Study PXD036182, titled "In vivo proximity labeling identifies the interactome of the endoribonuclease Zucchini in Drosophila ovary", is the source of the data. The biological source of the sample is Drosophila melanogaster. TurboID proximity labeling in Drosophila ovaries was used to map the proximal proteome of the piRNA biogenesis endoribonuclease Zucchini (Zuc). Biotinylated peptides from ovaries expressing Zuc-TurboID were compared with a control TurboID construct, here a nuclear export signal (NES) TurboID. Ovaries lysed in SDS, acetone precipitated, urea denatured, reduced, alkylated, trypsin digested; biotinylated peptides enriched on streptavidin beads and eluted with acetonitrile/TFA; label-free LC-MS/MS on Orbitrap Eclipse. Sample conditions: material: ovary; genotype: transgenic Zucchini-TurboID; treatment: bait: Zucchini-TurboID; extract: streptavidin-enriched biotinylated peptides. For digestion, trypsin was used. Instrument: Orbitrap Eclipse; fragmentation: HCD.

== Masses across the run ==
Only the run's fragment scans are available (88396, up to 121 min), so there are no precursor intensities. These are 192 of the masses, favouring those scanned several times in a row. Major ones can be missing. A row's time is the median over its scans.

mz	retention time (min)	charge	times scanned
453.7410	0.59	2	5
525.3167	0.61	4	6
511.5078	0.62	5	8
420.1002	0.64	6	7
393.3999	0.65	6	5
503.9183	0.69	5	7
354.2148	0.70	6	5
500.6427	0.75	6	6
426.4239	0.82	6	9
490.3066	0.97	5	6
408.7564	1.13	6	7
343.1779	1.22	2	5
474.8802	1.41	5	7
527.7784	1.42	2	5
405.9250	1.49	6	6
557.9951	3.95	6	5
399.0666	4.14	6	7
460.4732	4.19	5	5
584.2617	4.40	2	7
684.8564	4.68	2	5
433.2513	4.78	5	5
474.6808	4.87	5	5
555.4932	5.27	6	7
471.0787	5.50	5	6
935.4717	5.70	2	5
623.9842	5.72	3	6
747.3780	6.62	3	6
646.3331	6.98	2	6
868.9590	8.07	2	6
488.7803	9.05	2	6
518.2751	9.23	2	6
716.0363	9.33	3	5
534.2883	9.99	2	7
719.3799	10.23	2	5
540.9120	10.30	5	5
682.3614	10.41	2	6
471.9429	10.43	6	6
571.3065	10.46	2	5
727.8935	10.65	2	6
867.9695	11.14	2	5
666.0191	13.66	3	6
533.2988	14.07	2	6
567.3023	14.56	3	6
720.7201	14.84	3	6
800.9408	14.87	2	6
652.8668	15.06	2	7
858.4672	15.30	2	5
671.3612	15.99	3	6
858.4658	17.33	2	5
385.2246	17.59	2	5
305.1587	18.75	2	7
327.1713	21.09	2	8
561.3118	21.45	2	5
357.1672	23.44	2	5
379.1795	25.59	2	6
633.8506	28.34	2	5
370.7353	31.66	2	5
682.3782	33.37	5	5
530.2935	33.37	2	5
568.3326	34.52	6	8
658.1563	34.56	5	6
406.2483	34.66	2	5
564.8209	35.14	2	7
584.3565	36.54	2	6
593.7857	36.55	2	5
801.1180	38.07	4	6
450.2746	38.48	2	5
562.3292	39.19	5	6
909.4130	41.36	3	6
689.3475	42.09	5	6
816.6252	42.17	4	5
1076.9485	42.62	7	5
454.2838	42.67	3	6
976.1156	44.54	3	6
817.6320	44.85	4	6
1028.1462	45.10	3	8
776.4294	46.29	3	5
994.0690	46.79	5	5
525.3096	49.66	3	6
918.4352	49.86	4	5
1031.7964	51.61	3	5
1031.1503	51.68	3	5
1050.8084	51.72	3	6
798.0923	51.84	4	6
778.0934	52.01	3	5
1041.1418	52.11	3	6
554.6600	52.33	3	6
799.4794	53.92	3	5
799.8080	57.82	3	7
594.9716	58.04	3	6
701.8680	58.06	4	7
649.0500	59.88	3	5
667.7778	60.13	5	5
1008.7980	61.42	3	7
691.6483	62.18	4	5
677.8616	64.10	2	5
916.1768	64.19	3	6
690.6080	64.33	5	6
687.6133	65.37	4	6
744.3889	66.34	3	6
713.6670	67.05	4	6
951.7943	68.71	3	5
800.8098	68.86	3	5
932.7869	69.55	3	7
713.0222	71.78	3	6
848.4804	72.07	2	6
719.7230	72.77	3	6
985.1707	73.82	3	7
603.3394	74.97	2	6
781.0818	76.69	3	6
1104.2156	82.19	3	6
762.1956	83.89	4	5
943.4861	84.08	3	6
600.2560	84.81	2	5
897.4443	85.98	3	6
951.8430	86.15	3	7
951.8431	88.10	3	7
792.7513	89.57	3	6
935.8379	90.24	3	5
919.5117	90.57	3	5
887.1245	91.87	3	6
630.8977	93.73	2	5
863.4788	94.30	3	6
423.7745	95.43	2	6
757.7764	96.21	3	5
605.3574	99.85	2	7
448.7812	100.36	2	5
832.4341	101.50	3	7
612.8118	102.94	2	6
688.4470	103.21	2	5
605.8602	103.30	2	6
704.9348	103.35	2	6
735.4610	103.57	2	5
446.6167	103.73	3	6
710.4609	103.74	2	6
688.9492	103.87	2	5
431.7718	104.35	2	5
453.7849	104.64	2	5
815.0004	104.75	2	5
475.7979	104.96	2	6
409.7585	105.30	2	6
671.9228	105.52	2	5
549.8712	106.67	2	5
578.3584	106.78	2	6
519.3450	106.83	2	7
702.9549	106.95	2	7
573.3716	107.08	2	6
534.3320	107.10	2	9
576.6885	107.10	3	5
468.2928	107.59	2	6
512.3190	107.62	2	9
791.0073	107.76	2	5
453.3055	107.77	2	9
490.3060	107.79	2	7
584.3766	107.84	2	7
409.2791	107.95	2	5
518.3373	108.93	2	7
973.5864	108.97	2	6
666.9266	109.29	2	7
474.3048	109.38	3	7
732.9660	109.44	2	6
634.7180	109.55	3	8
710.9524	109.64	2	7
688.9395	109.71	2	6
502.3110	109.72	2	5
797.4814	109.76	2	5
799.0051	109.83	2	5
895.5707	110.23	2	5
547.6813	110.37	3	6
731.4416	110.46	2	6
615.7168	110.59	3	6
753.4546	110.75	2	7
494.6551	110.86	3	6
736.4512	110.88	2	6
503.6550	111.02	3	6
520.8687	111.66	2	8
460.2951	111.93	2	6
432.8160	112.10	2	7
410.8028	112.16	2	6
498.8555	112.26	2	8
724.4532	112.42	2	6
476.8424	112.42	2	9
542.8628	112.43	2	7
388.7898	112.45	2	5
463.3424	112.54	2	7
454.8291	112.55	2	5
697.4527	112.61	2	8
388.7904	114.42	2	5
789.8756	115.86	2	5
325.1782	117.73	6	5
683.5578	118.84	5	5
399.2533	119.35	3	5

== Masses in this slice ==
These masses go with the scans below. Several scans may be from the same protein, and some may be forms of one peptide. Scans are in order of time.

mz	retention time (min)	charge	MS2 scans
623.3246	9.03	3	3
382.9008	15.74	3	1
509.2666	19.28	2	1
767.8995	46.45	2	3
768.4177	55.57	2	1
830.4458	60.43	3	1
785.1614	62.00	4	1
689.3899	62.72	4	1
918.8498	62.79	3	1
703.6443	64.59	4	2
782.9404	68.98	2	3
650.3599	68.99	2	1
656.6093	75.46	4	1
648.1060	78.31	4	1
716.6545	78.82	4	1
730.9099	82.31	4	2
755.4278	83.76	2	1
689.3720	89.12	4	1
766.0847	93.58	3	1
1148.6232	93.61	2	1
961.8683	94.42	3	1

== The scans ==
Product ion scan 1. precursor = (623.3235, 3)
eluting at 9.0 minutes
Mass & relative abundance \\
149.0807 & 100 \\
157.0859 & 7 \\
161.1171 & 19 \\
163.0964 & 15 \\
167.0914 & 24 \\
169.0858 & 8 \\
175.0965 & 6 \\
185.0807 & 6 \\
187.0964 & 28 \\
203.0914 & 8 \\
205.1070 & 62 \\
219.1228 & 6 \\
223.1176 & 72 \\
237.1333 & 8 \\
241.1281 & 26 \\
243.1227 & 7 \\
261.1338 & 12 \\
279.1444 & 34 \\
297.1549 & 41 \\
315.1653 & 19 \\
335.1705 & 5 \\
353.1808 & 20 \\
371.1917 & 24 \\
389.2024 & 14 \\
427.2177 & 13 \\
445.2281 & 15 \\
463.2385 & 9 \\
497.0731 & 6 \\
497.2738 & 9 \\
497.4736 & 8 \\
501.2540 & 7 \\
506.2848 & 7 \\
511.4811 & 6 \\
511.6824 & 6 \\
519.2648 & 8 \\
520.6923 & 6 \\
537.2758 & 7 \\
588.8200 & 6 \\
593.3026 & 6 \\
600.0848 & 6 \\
Explained peaks: no ion series assigned
Peptide call: not identified

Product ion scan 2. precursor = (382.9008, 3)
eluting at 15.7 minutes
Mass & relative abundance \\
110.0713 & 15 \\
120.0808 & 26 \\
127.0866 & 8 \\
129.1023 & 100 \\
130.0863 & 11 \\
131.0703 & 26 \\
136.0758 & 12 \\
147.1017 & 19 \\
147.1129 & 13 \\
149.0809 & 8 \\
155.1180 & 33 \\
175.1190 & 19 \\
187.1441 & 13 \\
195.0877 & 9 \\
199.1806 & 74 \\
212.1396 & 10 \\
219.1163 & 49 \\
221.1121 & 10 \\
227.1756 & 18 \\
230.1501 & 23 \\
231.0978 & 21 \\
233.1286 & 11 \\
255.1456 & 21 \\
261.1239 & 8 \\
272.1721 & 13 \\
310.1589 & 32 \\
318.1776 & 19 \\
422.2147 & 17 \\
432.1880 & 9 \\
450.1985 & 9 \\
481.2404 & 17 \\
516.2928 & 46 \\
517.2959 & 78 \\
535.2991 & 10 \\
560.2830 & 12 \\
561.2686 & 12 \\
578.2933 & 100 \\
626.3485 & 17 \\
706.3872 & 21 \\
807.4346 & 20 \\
Explained peaks:
147.1129  y1 +K
318.1776  y3 +GN
481.2404  y4 +Y
578.2933  y5 +P
706.3872  y6 +K
807.4346  y7 +T
227.1756  b2 +LL
129.1023  y1-H2O
130.0863  y1-NH3
561.2686  y5-NH3
199.1806  a2
432.1880  internal PYGN
136.0758  imm(Y)
Peptide call: LLLTKPYGNK
Assignment confidence: confident
Protein: Protein SET (Set, P53997)

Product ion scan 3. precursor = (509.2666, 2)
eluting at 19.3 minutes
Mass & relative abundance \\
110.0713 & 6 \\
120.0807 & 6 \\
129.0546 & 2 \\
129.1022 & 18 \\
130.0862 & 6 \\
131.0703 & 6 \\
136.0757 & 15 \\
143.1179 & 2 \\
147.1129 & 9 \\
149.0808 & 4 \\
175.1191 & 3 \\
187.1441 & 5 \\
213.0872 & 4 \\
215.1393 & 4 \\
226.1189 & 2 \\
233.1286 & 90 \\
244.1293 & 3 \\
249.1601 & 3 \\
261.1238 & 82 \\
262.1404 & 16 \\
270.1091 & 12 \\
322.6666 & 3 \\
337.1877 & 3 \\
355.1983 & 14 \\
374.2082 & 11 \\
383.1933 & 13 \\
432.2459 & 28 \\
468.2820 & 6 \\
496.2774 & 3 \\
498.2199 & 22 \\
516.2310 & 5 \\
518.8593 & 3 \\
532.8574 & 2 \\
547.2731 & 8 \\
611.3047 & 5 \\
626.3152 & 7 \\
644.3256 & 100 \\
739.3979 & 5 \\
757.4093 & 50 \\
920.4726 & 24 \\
Explained peaks:
147.1129  y1 +K
262.1404  y2 +D
432.2459  y4 +GI
547.2731  y5 +D
644.3256  y6 +P
322.6666  y6++
757.4093  y7 +L
920.4726  y8 +Y
261.1238  b2 +PY
374.2082  b3 +L
129.1022  y1-H2O
130.0862  y1-NH3
244.1293  y2-H2O
626.3152  y6-H2O
739.3979  y7-H2O
233.1286  a2
213.0872  internal PD
270.1091  internal PDG
383.1933  internal LPDG
498.2199  internal PDGID
136.0757  imm(Y)
Peptide call: PYLPDGIDK
Assignment confidence: confident
Protein: C-terminal-binding protein (CtBP, O46036)

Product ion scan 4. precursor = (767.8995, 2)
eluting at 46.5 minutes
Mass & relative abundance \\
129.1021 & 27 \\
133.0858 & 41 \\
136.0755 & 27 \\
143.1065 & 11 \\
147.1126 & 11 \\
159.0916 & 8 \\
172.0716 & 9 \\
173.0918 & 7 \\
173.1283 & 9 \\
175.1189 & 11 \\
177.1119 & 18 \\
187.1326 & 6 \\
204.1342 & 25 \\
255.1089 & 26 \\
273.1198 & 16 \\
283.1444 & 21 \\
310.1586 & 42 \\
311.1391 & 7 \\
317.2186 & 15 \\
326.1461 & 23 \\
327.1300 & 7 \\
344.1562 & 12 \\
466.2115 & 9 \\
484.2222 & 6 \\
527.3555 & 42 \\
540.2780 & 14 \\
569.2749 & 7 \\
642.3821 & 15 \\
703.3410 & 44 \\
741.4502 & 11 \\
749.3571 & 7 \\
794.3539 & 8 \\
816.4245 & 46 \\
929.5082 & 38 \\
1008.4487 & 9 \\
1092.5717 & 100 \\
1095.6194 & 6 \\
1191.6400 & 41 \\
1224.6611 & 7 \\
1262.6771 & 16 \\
Explained peaks:
175.1189  y1 +R
540.2780  y4 +TYT
703.3410  y5 +Y
816.4245  y6 +L
929.5082  y7 +L
1092.5717  y8 +Y
1191.6400  y9 +V
1262.6771  y10 +A
172.0716  b2 +GN
273.1198  b3 +T
344.1562  b4 +A
255.1089  b3-H2O
326.1461  b4-H2O
327.1300  b4-NH3
173.0918  internal TA
136.0755  imm(Y)
Peptide call: GNTAVYLLYTYTR
Assignment confidence: confident
Protein: Probable arginine--tRNA ligase, cytoplasmic (ArgRS, Q9VXN4)

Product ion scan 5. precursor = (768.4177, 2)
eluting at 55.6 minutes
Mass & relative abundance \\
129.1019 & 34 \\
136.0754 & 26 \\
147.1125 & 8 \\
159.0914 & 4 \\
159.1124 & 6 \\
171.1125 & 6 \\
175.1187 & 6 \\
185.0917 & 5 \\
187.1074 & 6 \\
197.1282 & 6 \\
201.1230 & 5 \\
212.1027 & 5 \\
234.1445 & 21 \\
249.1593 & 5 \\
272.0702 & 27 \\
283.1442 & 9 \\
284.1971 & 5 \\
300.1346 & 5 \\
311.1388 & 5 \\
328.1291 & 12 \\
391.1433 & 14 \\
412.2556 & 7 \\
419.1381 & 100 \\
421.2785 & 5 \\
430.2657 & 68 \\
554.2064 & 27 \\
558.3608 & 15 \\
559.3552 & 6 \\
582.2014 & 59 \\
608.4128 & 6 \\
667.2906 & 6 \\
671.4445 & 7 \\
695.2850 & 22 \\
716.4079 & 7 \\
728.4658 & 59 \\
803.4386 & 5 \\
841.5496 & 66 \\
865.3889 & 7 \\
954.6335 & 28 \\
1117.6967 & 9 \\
Explained peaks:
147.1125  y1 +K
234.1445  y2 +S
430.2657  y4 +PV
558.3608  y5 +K
671.4445  y6 +L
728.4658  y7 +G
841.5496  y8 +L
421.2785  y8++
954.6335  y9 +I
1117.6967  y10 +Y
559.3552  y10++
272.0702  b2 +(-17.03)-QC(+57.02)
419.1381  b3 +F
582.2014  b4 +Y
695.2850  b5 +I
865.3889  b7 +LG
129.1019  y1-H2O
412.2556  y4-H2O
391.1433  a3
554.2064  a4
667.2906  a5
159.1124  internal VS-CO
171.1125  internal LG
187.1074  internal VS
197.1282  internal PV
283.1442  internal FY-CO
284.1971  internal ILG
311.1388  internal FY
136.0754  imm(Y)
Peptide call: (-17.03)-QC(+57.02)FYILGLKPVSK
Assignment confidence: confident
Protein: Probable arginine--tRNA ligase, cytoplasmic (ArgRS, Q9VXN4)

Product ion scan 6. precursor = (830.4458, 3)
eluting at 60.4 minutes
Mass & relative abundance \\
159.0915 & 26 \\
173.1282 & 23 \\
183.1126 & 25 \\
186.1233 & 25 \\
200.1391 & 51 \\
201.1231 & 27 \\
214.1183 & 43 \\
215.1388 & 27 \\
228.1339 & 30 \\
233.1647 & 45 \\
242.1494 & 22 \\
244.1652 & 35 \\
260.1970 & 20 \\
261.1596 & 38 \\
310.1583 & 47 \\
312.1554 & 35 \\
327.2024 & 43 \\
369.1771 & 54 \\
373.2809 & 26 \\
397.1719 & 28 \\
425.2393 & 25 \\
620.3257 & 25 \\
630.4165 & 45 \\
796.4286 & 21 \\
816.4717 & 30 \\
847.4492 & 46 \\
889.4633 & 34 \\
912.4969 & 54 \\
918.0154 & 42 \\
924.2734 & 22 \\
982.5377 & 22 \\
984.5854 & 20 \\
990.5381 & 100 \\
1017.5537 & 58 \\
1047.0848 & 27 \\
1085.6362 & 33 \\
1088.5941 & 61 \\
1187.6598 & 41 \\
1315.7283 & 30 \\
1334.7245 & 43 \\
Explained peaks:
912.4969  y16++
990.5381  y18++ +GV
1047.0848  y19++ +I
397.1719  b4
369.1771  a4
Peptide call: (-17.03)-QGDIIGVNHSRILLC(+57.02)EATAAVLR
Assignment confidence: tentative
Protein: Probable arginine--tRNA ligase, cytoplasmic (ArgRS, Q9VXN4), if the peptide is right

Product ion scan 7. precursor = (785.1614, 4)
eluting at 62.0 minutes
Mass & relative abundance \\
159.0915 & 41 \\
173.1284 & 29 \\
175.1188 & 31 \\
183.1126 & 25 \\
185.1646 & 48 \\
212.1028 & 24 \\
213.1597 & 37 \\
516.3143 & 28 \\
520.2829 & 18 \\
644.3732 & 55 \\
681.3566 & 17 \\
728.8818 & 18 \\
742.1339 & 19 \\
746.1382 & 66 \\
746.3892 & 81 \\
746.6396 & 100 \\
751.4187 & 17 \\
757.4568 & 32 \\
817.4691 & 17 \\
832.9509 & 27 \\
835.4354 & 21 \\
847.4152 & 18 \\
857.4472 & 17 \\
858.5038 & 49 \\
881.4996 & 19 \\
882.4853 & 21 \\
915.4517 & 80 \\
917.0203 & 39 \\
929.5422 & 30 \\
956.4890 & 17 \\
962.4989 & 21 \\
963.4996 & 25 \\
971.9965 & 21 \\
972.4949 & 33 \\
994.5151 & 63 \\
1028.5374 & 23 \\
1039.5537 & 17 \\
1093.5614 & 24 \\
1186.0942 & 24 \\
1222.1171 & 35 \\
Explained peaks:
175.1188  y1 +R
681.3566  y5
956.4890  y7 +FQ
728.8818  y11++
835.4354  y13++ +NV
915.4517  y14++ +C(+57.02)
971.9965  y15++ +I
1028.5374  y16++ +L
1186.0942  y18++ +WE
857.4472  y20+++ +KA
994.5151  y24+++
746.1382  y24++++
159.0915  imm(W)
746.3892  y24++++ 13C
746.6396  y24++++ 13C2
972.4949  y15++ 13C
Peptide call: GVPNSIKAWELIC(+57.02)NVSRKEFQTIYER
Assignment confidence: fairly confident
Protein: Probable arginine--tRNA ligase, cytoplasmic (ArgRS, Q9VXN4)
Likely interfering peptide: VLYPNDNFFEGKELRLKQEYFMC(+57.02)AATLQDIIR (5+, m/z 785.20): b2 213.1597, y4 516.3143, y5 644.3732, y6 757.4568, y7 858.5038, y8 929.5422

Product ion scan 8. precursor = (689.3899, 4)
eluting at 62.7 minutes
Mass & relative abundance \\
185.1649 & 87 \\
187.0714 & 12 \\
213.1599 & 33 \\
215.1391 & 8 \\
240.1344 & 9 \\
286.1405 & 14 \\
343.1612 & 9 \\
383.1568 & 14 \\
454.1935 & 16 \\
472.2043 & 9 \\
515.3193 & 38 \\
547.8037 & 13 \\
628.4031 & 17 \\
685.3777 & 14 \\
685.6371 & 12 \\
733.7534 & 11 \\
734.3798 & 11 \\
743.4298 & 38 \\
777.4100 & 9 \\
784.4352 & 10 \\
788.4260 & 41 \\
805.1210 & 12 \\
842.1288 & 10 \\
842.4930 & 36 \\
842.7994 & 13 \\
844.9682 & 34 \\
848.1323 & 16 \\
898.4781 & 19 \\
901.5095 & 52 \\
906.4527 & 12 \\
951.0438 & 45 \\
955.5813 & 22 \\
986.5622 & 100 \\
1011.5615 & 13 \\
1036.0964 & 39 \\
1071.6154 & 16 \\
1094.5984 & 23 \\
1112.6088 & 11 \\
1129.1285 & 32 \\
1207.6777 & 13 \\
Explained peaks:
777.4100  y7
906.4527  y8 +E
788.4260  y14++
844.9682  y15++ +L
901.5095  y16++ +I
951.0438  y17++ +V
986.5622  y18++ +A
1036.0964  y19++ +V
1071.6154  y20++ +A
1129.1285  y21++ +D
805.1210  y23+++ +GV
848.1323  y24+++ +E
213.1599  b2 +VI
185.1649  a2
187.0714  internal EG
286.1405  internal EGV
343.1612  internal GVDA
Peptide call: VIEGVDAVAVILGTRNKLEATTELSR
Assignment confidence: fairly confident
Protein: RH49505p (CG9471, Q8SWZ8)
Likely interfering peptide: IFSTHVVNLTLVDLPGITK (3+, m/z 689.73): y5 515.3193, y6 628.4031, y7 743.4298, b7 784.4352, y8 842.4930, b8 898.4781, y9 955.5813, b9 1011.5615, b10 1112.6088

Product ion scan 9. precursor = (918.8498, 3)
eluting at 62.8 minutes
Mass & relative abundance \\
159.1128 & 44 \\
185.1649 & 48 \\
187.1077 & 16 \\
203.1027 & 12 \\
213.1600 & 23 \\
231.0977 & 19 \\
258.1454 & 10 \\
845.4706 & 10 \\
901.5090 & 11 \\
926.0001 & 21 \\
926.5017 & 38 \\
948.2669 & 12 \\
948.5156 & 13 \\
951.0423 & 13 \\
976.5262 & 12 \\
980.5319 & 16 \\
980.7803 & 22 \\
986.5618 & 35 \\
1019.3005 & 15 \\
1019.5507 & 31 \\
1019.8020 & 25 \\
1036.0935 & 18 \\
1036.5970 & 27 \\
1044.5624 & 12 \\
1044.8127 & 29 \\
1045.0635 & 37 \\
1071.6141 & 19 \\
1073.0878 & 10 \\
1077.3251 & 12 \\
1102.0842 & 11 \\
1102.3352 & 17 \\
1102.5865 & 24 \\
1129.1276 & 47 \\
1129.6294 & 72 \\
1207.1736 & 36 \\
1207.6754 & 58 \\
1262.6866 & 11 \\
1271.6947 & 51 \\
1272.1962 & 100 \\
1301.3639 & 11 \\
The same neutral mass as scan 8, at another charge and at about the same time. Recurring here: that scan's b2, y16++, y17++, y18++, y19++, y20++ and y21++.
Explained peaks:
901.5090  y16++
951.0423  y17++ +V
986.5618  y18++ +A
1036.0935  y19++ +V
1071.6141  y20++ +A
1129.1276  y21++ +D
1207.1736  y23++ +GV
1271.6947  y24++ +E
213.1600  b2 +VI
1129.6294  y10-H2O
1262.6866  y24-H2O++
185.1649  a2
1036.5970  y19++ 13C
1207.6754  y23++ 13C
1272.1962  y24++ 13C
Peptide call: VIEGVDAVAVILGTRNKLEATTELSR
Assignment confidence: fairly confident
Protein: RH49505p (CG9471, Q8SWZ8)

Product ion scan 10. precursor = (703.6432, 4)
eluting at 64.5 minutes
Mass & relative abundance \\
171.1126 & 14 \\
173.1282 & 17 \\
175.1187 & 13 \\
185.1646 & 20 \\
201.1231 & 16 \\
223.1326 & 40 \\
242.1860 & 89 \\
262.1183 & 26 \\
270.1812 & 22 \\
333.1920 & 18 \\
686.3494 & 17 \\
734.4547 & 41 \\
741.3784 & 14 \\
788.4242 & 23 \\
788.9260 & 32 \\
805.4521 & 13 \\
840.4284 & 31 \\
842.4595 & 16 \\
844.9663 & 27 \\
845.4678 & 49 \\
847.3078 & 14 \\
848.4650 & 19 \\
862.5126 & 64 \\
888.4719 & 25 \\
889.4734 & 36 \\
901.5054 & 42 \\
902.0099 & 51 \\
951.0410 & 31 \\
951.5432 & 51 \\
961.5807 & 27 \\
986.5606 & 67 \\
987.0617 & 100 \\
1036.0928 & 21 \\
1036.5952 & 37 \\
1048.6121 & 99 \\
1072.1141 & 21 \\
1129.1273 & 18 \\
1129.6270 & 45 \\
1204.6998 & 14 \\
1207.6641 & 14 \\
Explained peaks:
175.1187  y1 +R
788.4242  y14++
844.9663  y15++ +L
901.5054  y16++ +I
951.0410  y17++ +V
986.5606  y18++ +A
1036.0928  y19++ +V
1129.1273  y21++ +DA
270.1812  b2 +(+57.02)-VI
741.3784  b7
1129.6270  y10-H2O
242.1860  a2
788.9260  y14++ 13C
845.4678  y15++ 13C
902.0099  y16++ 13C
951.5432  y17++ 13C
987.0617  y18++ 13C
1036.5952  y19++ 13C
Peptide call: (+57.02)-VIEGVDAVAVILGTRNKLEATTELSR
Assignment confidence: doubtful
Protein: RH49505p (CG9471, Q8SWZ8), if the peptide is right

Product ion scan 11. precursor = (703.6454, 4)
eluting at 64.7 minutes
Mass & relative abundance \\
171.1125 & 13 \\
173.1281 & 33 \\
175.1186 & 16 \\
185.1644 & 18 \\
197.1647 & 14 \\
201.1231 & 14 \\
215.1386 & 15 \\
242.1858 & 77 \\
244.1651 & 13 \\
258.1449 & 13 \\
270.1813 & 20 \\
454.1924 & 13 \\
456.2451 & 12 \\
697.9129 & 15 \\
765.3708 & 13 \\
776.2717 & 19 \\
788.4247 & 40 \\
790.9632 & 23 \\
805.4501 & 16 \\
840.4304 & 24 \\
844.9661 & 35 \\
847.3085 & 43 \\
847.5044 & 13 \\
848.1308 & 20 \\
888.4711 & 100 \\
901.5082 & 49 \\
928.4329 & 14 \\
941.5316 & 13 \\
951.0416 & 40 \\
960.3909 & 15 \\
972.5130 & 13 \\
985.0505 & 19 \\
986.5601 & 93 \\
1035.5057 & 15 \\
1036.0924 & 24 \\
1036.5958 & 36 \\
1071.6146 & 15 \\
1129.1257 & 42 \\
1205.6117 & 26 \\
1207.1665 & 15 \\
Explained peaks:
175.1186  y1 +R
788.4247  y14++
844.9661  y15++ +L
901.5082  y16++ +I
951.0416  y17++ +V
986.5601  y18++ +A
1036.0924  y19++ +V
1071.6146  y20++ +A
1129.1257  y21++ +D
1207.1665  y23++ +GV
848.1308  y24+++ +E
270.1813  b2 +(+57.02)-VI
456.2451  b4 +EG
242.1858  a2
171.1125  internal AV
173.1281  internal LS-CO
201.1231  internal LS
1036.5958  y19++ 13C
Peptide call: (+57.02)-VIEGVDAVAVILGTRNKLEATTELSR
Assignment confidence: doubtful
Protein: RH49505p (CG9471, Q8SWZ8), if the peptide is right

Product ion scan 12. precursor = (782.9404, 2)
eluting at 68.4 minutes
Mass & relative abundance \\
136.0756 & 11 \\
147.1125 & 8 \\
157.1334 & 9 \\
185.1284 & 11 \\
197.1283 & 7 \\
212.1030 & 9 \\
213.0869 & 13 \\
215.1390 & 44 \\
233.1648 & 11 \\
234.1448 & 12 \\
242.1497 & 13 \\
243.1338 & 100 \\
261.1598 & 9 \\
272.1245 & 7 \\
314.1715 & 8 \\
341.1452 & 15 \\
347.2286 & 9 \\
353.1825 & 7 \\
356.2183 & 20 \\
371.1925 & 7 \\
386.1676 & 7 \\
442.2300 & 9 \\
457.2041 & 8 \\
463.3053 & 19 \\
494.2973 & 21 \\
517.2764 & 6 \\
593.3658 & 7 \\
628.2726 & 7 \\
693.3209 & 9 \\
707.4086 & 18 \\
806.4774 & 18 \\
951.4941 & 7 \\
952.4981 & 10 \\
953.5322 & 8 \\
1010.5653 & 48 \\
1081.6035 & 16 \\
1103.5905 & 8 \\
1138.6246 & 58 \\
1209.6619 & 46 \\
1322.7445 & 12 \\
Explained peaks:
147.1125  y1 +K
234.1448  y2 +S
347.2286  y3 +L
494.2973  y4 +F
593.3658  y5 +V
707.4086  y6 +N
806.4774  y7 +V
1010.5653  y9 +GF
1081.6035  y10 +A
1138.6246  y11 +G
1209.6619  y12 +A
1322.7445  y13 +I
243.1338  b2 +LE
356.2183  b3 +I
215.1390  a2
157.1334  internal IA-CO
185.1284  internal IA
233.1648  internal FL-CO
242.1497  internal IAG
261.1598  internal FL
314.1715  internal EIA
371.1925  internal EIAG
Peptide call: LEIAGAGFVNVFLSK
Assignment confidence: confident
Protein: Probable arginine--tRNA ligase, cytoplasmic (ArgRS, Q9VXN4)

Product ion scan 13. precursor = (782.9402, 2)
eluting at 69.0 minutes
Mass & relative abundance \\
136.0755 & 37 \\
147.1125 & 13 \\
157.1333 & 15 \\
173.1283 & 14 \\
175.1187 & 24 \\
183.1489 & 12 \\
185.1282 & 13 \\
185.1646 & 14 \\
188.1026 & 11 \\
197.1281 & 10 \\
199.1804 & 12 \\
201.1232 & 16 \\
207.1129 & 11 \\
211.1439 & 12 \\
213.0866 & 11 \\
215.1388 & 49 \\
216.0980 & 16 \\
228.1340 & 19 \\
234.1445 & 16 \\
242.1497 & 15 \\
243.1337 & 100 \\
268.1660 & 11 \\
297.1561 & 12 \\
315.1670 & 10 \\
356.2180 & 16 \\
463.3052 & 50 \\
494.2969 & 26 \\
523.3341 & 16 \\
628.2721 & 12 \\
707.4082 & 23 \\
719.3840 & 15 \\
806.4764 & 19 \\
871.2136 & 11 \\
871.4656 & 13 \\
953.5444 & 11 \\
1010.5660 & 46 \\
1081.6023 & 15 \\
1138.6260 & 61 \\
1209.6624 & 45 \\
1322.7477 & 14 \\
The same precursor as scan 12. Shared peaks include that scan's y4, y6, y7, y9, y10, y11, y12 and y13.
Explained peaks:
147.1125  y1 +K
234.1445  y2 +S
494.2969  y4 +FL
707.4082  y6 +NV
806.4764  y7 +V
953.5444  y8 +F
1010.5660  y9 +G
1081.6023  y10 +A
1138.6260  y11 +G
1209.6624  y12 +A
1322.7477  y13 +I
243.1337  b2 +LE
356.2180  b3 +I
215.1388  a2
157.1333  internal IA-CO
173.1283  internal LS-CO
185.1282  internal IA
201.1232  internal LS
242.1497  internal IAG
Peptide call: LEIAGAGFVNVFLSK
Assignment confidence: confident
Protein: Probable arginine--tRNA ligase, cytoplasmic (ArgRS, Q9VXN4)

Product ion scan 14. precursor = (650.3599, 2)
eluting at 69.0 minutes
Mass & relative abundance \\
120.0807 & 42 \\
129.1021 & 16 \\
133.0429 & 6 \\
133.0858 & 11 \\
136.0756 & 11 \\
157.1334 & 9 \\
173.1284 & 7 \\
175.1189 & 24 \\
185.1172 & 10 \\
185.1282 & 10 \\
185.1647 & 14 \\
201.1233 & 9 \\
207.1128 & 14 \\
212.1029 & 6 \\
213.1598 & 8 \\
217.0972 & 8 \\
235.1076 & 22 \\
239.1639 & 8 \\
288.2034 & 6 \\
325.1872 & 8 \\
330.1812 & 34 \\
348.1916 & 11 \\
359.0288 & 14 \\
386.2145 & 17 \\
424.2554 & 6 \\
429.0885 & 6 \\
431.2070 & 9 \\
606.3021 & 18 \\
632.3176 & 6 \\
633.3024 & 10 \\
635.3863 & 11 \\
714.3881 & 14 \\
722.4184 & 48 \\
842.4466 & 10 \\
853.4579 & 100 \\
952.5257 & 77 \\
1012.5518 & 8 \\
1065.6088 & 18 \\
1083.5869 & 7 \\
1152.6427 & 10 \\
Explained peaks:
175.1189  y1 +R
288.2034  y2 +L
635.3863  y5 +SFL
722.4184  y6 +S
853.4579  y7 +M
952.5257  y8 +V
1065.6088  y9 +I
1152.6427  y10 +S
235.1076  b2 +FS
348.1916  b3 +I
217.0972  b2-H2O
330.1812  b3-H2O
207.1128  a2
173.1284  internal SI-CO
185.1647  internal IV-CO
201.1233  internal SI
213.1598  internal IV
120.0807  imm(F)
Peptide call: FSIVMSSFLLR
Assignment confidence: confident
Protein: RH49505p (CG9471, Q8SWZ8)

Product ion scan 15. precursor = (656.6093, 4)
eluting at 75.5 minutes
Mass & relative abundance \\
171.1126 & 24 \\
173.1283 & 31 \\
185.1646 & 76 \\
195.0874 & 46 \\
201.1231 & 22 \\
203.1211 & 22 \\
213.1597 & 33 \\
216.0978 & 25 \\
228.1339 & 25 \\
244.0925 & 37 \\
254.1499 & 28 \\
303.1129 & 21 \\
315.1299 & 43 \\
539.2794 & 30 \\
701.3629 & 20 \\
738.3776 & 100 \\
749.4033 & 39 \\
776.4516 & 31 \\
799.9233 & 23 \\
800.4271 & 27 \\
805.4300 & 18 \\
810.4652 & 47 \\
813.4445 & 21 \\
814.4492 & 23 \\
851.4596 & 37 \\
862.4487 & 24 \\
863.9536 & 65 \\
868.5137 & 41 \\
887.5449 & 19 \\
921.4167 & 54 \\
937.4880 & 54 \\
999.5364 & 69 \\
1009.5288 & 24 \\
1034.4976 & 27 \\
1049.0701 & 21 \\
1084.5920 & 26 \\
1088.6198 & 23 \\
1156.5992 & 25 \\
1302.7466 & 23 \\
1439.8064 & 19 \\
Explained peaks:
862.4487  y7
1088.6198  y9 +IL
1302.7466  y11 +TI
1439.8064  y12 +H
813.4445  y13++ +W
999.5364  y17++
1049.0701  y18++ +V
1084.5920  y19++ +A
213.1597  b2 +VL
185.1646  a2
228.1339  internal AVG
315.1299  internal NEA
Peptide call: VLNEAVGALMWHTIILTKEDLEK
Assignment confidence: fairly confident
Protein: C-terminal-binding protein (CtBP, O46036)

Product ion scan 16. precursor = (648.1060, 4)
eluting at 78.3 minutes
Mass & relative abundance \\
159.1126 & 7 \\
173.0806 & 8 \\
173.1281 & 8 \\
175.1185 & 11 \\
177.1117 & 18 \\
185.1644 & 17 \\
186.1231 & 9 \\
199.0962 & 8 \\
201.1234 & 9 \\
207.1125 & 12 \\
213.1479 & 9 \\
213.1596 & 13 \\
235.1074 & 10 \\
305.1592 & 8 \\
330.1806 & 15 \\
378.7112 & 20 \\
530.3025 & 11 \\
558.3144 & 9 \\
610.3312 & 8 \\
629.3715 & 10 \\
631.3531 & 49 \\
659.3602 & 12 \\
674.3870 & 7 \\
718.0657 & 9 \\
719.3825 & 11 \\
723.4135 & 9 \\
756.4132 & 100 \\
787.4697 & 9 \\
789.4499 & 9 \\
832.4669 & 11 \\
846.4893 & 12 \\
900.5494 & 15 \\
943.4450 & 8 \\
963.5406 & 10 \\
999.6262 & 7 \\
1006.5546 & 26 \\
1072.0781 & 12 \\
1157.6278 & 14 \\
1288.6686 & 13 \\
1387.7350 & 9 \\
Explained peaks:
175.1185  y1 +R
558.3144  y4 +VFH
659.3602  y5 +T
330.1806  y5++
756.4132  y6 +P
378.7112  y6++
789.4499  y13++
1006.5546  y17++
1072.0781  y18++ +M
235.1074  b2 +FS
207.1125  a2
173.1281  internal SI-CO
185.1644  internal IV-CO
201.1234  internal SI
213.1596  internal IV
Peptide call: FSIVMSSFLLRPLNEVPTVFHR
Assignment confidence: fairly confident
Protein: RH49505p (CG9471, Q8SWZ8)

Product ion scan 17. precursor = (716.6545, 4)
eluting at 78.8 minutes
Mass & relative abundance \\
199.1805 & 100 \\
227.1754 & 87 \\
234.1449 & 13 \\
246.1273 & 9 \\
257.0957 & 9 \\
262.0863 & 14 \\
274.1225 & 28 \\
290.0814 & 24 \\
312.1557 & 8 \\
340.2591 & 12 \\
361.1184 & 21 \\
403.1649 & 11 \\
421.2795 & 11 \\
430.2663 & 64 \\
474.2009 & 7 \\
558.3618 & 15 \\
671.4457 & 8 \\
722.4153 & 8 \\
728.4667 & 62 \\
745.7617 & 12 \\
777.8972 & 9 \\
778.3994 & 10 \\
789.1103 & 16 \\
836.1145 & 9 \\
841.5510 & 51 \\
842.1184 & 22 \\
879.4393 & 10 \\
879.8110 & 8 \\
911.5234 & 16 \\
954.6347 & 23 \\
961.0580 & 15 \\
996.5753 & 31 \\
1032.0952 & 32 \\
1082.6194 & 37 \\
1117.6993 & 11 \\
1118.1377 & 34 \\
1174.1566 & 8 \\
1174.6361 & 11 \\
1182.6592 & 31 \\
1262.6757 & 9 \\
Compared with scan 5, the neutral mass is about 1327.77 Da heavier. The peaks in common include that scan's y4, y5, y6, y7, y8, y8++, y9 and y10.
Explained peaks:
234.1449  y2 +SK
430.2663  y4 +PV
558.3618  y5 +K
671.4457  y6 +L
728.4667  y7 +G
841.5510  y8 +L
421.2795  y8++
954.6347  y9 +I
1117.6993  y10 +Y
911.5234  y15++
961.0580  y16++ +V
996.5753  y17++ +A
1032.0952  y18++ +A
1082.6194  y19++ +T
1118.1377  y20++ +A
745.7617  y20+++
1182.6592  y21++ +E
1262.6757  y22++ +C(+57.02)
842.1184  y22+++
879.8110  y23+++ +L
227.1754  b2 +IL
340.2591  b3 +L
1174.1566  y21-NH3++
199.1805  a2
246.1273  internal LC(+57.02)-CO
262.0863  internal C(+57.02)E-CO
274.1225  internal LC(+57.02)
290.0814  internal C(+57.02)E
361.1184  internal C(+57.02)EA
403.1649  internal LC(+57.02)E
474.2009  internal LC(+57.02)EA
Peptide call: ILLC(+57.02)EATAAVLRQC(+57.02)FYILGLKPVSK
Assignment confidence: confident
Protein: Probable arginine--tRNA ligase, cytoplasmic (ArgRS, Q9VXN4)

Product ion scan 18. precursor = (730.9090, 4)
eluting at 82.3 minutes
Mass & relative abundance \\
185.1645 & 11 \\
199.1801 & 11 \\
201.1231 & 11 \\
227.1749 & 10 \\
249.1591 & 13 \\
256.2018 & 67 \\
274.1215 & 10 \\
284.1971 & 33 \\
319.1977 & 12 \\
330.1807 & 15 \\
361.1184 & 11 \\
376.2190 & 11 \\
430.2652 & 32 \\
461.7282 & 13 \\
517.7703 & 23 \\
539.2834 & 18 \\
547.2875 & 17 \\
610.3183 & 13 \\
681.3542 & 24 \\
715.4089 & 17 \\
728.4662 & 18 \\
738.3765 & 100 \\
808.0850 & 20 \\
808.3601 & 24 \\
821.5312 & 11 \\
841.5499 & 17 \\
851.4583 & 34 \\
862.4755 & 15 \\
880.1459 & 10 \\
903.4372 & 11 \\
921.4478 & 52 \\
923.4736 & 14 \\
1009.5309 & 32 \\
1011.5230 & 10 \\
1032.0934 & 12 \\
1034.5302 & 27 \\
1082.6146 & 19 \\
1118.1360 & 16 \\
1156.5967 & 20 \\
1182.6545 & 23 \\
Explained peaks:
430.2652  y4
728.4662  y7 +GLK
841.5499  y8 +L
1032.0934  y18++
1082.6146  y19++ +T
1118.1360  y20++ +A
1182.6545  y21++ +E
284.1971  b2 +(+57.02)-IL
256.2018  a2
361.1184  internal C(+57.02)EA
Peptide call: (+57.02)-ILLC(+57.02)EATAAVLRQC(+57.02)FYILGLKPVSK
Assignment confidence: doubtful
Protein: Probable arginine--tRNA ligase, cytoplasmic (ArgRS, Q9VXN4), if the peptide is right

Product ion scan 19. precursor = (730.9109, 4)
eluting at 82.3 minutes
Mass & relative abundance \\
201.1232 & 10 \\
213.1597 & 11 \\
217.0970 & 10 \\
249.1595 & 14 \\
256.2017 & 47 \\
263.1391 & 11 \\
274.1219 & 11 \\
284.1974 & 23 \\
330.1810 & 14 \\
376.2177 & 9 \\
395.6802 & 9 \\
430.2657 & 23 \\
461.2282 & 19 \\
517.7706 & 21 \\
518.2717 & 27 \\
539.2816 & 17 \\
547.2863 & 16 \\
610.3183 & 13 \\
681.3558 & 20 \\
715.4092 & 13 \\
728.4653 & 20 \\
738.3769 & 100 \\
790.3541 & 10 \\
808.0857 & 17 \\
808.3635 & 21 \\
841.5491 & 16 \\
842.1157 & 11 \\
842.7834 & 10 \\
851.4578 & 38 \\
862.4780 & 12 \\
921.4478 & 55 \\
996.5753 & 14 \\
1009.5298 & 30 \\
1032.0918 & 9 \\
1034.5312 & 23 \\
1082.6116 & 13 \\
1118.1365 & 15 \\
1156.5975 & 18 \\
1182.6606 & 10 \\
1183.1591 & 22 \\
Explained peaks:
430.2657  y4
728.4653  y7 +GLK
841.5491  y8 +L
996.5753  y17++
1032.0918  y18++ +A
1082.6116  y19++ +T
1118.1365  y20++ +A
1182.6606  y21++ +E
842.1157  y22+++ +C(+57.02)
284.1974  b2 +(+57.02)-IL
256.2017  a2
1183.1591  y21++ 13C
Peptide call: (+57.02)-ILLC(+57.02)EATAAVLRQC(+57.02)FYILGLKPVSK
Assignment confidence: doubtful
Protein: Probable arginine--tRNA ligase, cytoplasmic (ArgRS, Q9VXN4), if the peptide is right

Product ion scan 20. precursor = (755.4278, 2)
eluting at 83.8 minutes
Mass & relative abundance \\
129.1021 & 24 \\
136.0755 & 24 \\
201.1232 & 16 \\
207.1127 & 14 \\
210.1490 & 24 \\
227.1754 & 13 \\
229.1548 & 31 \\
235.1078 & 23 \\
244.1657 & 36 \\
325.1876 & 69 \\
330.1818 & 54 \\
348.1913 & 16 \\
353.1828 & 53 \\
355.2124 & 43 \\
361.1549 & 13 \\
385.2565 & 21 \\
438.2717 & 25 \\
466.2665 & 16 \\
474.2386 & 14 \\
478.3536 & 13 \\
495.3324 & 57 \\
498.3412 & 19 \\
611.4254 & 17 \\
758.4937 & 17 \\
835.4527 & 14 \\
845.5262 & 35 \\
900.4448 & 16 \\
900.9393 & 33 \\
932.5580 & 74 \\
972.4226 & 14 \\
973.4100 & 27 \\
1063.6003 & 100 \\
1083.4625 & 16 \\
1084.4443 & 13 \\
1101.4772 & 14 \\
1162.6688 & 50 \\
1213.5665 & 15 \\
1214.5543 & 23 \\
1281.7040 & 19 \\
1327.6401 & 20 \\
Against scan 14, this peptide measures about 210.14 Da heavier. The peaks in common include scan 14's b2 and b3. Shifted by that mass: scan 14's y1 to 385.2565 (y3 here), y2 to 498.3412 (y4 here), y5 to 845.5262 (y7 here), y6 to 932.5580 (y8 here), y7 to 1063.6003 (y9 here).
Explained peaks:
229.1548  y2 +PL
385.2565  y3 +R
498.3412  y4 +L
611.4254  y5 +L
758.4937  y6 +F
845.5262  y7 +S
932.5580  y8 +S
1063.6003  y9 +M
1162.6688  y10 +V
235.1078  b2 +FS
348.1913  b3 +I
1281.7040  b11
330.1818  b3-H2O
207.1127  a2
201.1232  internal SI
227.1754  internal LL
Peptide call: FSIVMSSFLLRPL
Assignment confidence: confident
Protein: RH49505p (CG9471, Q8SWZ8)

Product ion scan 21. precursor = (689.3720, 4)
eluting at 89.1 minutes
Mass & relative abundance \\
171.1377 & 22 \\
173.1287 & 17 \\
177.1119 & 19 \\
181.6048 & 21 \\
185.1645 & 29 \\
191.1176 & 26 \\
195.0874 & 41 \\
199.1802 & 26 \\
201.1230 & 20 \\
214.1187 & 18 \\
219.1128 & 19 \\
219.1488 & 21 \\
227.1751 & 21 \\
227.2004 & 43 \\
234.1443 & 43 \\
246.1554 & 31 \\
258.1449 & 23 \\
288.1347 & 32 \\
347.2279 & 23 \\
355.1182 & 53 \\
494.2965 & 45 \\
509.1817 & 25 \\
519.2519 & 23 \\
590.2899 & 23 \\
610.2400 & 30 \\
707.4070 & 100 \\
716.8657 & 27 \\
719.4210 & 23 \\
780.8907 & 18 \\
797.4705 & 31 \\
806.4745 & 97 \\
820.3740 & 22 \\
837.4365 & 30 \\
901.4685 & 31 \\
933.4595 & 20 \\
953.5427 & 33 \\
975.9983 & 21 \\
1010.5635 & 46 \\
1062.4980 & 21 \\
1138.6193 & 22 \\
Against scan 12, the neutral mass is about 1189.59 Da heavier. Recurring here: scan 12's y2, y3, y4, y6, y7, y9 and y11.
Explained peaks:
234.1443  y2 +SK
347.2279  y3 +L
494.2965  y4 +F
707.4070  y6 +NV
806.4745  y7 +V
953.5427  y8 +F
1010.5635  y9 +G
1138.6193  y11 +GA
195.0874  b2 +GH
355.1182  b3 +C(+57.02)
610.2400  b6 +PAS
820.3740  b8 +PI
933.4595  b9 +I
1062.4980  b10 +E
716.8657  b13++ +KLE
837.4365  b16++ +IAG
901.4685  b18++ +AG
173.1287  internal LS-CO
199.1802  internal II-CO
201.1230  internal LS
214.1187  internal VN
227.1751  internal II
258.1449  internal EK
Peptide call: GHC(+57.02)PASPIIEKLEIAGAGFVNVFLSK
Assignment confidence: confident
Protein: Probable arginine--tRNA ligase, cytoplasmic (ArgRS, Q9VXN4)

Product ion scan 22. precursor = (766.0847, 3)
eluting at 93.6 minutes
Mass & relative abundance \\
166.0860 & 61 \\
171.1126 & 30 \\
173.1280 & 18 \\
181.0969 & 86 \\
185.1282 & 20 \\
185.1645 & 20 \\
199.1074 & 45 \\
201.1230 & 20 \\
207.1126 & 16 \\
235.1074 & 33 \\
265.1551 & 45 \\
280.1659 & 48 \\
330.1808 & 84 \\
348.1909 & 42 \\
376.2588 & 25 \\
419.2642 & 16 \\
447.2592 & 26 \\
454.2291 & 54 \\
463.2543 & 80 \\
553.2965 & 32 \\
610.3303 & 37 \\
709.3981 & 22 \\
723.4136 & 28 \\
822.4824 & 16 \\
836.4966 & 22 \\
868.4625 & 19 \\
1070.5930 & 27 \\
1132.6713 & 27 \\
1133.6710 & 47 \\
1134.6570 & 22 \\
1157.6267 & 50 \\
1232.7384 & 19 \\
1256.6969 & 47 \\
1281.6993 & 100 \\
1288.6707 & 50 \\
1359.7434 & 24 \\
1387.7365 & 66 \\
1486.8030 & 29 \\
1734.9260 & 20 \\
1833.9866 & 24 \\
Against scan 16, the neutral mass is about 293.16 Da lighter. Recurring here: scan 16's b2. Shifted by that mass: scan 16's y4 to 265.1551 (y2 here), y6 to 463.2543 (y4 here).
Explained peaks:
166.0860  y1 +F
265.1551  y2 +V
463.2543  y4 +PT
235.1074  b2 +FS
348.1909  b3 +I
447.2592  b4 +V
1281.6993  b11
1734.9260  b15
1833.9866  b16 +V
330.1808  b3-H2O
207.1126  a2
419.2642  a4
454.2291  internal PLNE
553.2965  internal PLNEV
Peptide call: FSIVMSSFLLRPLNEVPTVF
Assignment confidence: fairly confident
Protein: RH49505p (CG9471, Q8SWZ8)

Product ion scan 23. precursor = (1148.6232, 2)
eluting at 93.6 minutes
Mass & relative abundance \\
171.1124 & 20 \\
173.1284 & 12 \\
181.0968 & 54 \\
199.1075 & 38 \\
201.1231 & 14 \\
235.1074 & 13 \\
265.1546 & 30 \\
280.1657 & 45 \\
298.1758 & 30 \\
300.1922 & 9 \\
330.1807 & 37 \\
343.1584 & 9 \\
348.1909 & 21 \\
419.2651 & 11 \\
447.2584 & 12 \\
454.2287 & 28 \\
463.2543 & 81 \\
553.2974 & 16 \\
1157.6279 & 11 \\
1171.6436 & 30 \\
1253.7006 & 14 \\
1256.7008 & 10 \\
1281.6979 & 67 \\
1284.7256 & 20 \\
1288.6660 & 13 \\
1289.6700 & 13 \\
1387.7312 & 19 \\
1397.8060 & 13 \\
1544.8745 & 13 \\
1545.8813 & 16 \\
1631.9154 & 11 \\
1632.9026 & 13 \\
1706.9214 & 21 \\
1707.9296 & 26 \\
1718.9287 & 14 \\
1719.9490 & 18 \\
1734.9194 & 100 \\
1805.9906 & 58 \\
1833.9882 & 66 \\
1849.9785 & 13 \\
The same neutral mass as scan 22, in a different charge state and at about the same time. Recurring here: that scan's b2, b3, b4, b11, b15, b16, y2 and y4.
Explained peaks:
265.1546  y2 +VF
463.2543  y4 +PT
1171.6436  y10
1284.7256  y11 +L
1397.8060  y12 +L
1544.8745  y13 +F
1631.9154  y14 +S
1718.9287  y15 +S
1849.9785  y16 +M
235.1074  b2 +FS
348.1909  b3 +I
447.2584  b4 +V
1281.6979  b11
1734.9194  b15
1833.9882  b16 +V
330.1807  b3-H2O
419.2651  a4
1253.7006  a11
1706.9214  a15
1805.9906  a16
171.1124  internal PT-CO
173.1284  internal SI-CO
181.0968  internal PT-H2O
199.1075  internal PT
201.1231  internal SI
280.1657  internal VPT-H2O
298.1758  internal VPT
300.1922  internal SIV
343.1584  internal NEV
454.2287  internal PLNE
553.2974  internal PLNEV
1545.8813  y13 13C
1707.9296  a15 13C
Peptide call: FSIVMSSFLLRPLNEVPTVF
Assignment confidence: confident
Protein: RH49505p (CG9471, Q8SWZ8)

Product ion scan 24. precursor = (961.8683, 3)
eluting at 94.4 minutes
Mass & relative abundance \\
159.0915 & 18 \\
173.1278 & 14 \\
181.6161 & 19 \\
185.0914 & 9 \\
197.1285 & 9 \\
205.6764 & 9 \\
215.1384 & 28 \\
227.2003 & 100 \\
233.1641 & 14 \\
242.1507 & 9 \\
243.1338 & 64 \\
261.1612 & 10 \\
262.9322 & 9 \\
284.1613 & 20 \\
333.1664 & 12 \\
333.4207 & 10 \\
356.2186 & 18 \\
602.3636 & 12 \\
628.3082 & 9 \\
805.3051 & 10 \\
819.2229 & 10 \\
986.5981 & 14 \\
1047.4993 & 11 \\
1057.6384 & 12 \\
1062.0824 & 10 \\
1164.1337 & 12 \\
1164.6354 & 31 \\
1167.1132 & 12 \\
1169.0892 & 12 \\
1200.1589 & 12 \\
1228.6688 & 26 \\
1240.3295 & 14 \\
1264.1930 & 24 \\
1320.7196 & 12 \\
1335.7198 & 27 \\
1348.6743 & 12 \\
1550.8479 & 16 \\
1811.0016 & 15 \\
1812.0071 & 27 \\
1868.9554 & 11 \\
Explained peaks:
602.3636  y5
986.5981  y9
1057.6384  y10 +A
1335.7198  y12 +DY
1550.8479  y14 +SK
1811.0016  y16 +FL
1062.0824  y19++ +VNV
1164.1337  y21++ +GF
243.1338  b2 +LE
356.2186  b3 +I
215.1384  a2
242.1507  internal IAG
1164.6354  y21++ 13C
1812.0071  y16 13C
Peptide call: LEIAGAGFVNVFLSKDYASLALSNLLR isolated at M+2
Assignment confidence: leaning
Runners-up: LEIAGAGFVN(+0.98)VFLSKDYASLALSNLLR isolated at M+1, doubtful
Protein: Probable arginine--tRNA ligase, cytoplasmic (ArgRS, Q9VXN4)

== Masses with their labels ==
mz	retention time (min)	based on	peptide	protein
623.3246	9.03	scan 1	unassigned	-
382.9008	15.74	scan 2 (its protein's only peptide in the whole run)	LLLTKPYGNK	Set (rests on one peptide)
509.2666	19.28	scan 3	PYLPDGIDK	CtBP
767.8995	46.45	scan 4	GNTAVYLLYTYTR	ArgRS
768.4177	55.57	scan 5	(-17.03)-QC(+57.02)FYILGLKPVSK	ArgRS
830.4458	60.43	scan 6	(-17.03)-QGDIIGVNHSRILLC(+57.02)EATAAVLR (uncertain)	ArgRS, if the peptide is right
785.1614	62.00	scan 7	GVPNSIKAWELIC(+57.02)NVSRKEFQTIYER	ArgRS
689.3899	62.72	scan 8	VIEGVDAVAVILGTRNKLEATTELSR	RH49505p (Q8SWZ8)
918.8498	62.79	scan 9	VIEGVDAVAVILGTRNKLEATTELSR	RH49505p (Q8SWZ8)
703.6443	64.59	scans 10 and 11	(+57.02)-VIEGVDAVAVILGTRNKLEATTELSR (only a guess)	RH49505p (Q8SWZ8), if the peptide is right
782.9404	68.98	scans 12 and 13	LEIAGAGFVNVFLSK	ArgRS
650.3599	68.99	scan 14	FSIVMSSFLLR	RH49505p (Q8SWZ8)
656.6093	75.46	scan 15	VLNEAVGALMWHTIILTKEDLEK	CtBP
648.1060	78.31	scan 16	FSIVMSSFLLRPLNEVPTVFHR	RH49505p (Q8SWZ8)
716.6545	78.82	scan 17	ILLC(+57.02)EATAAVLRQC(+57.02)FYILGLKPVSK	ArgRS
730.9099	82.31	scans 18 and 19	(+57.02)-ILLC(+57.02)EATAAVLRQC(+57.02)FYILGLKPVSK (only a guess)	ArgRS, if the peptide is right
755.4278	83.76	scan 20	FSIVMSSFLLRPL	RH49505p (Q8SWZ8)
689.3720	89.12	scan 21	GHC(+57.02)PASPIIEKLEIAGAGFVNVFLSK	ArgRS
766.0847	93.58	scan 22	FSIVMSSFLLRPLNEVPTVF	RH49505p (Q8SWZ8)
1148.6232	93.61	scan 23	FSIVMSSFLLRPLNEVPTVF	RH49505p (Q8SWZ8)
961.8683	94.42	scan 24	LEIAGAGFVNVFLSKDYASLALSNLLR isolated at M+2 (uncertain)	ArgRS

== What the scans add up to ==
- Scans 3 and 15: 2 peptides of C-terminal-binding protein (CtBP, O46036). These scans cover residues 66-88 and 205-213 of its 476 residues.
- Scans 4, 5, 7, 12, 13, 17, 21 and 24: 7 peptides of Probable arginine--tRNA ligase, cytoplasmic (ArgRS, Q9VXN4). These scans cover residues 148-185, 304-329, 534-546 and 640-664 of its 665 residues. Scans 6, 18 and 19 may belong here too.
- Scans 8, 9, 14, 16, 20, 22 and 23: 5 peptides of RH49505p (CG9471, Q8SWZ8). These scans cover residues 62-87 and 104-125 of its 204 residues. Scans 10 and 11 may belong here too.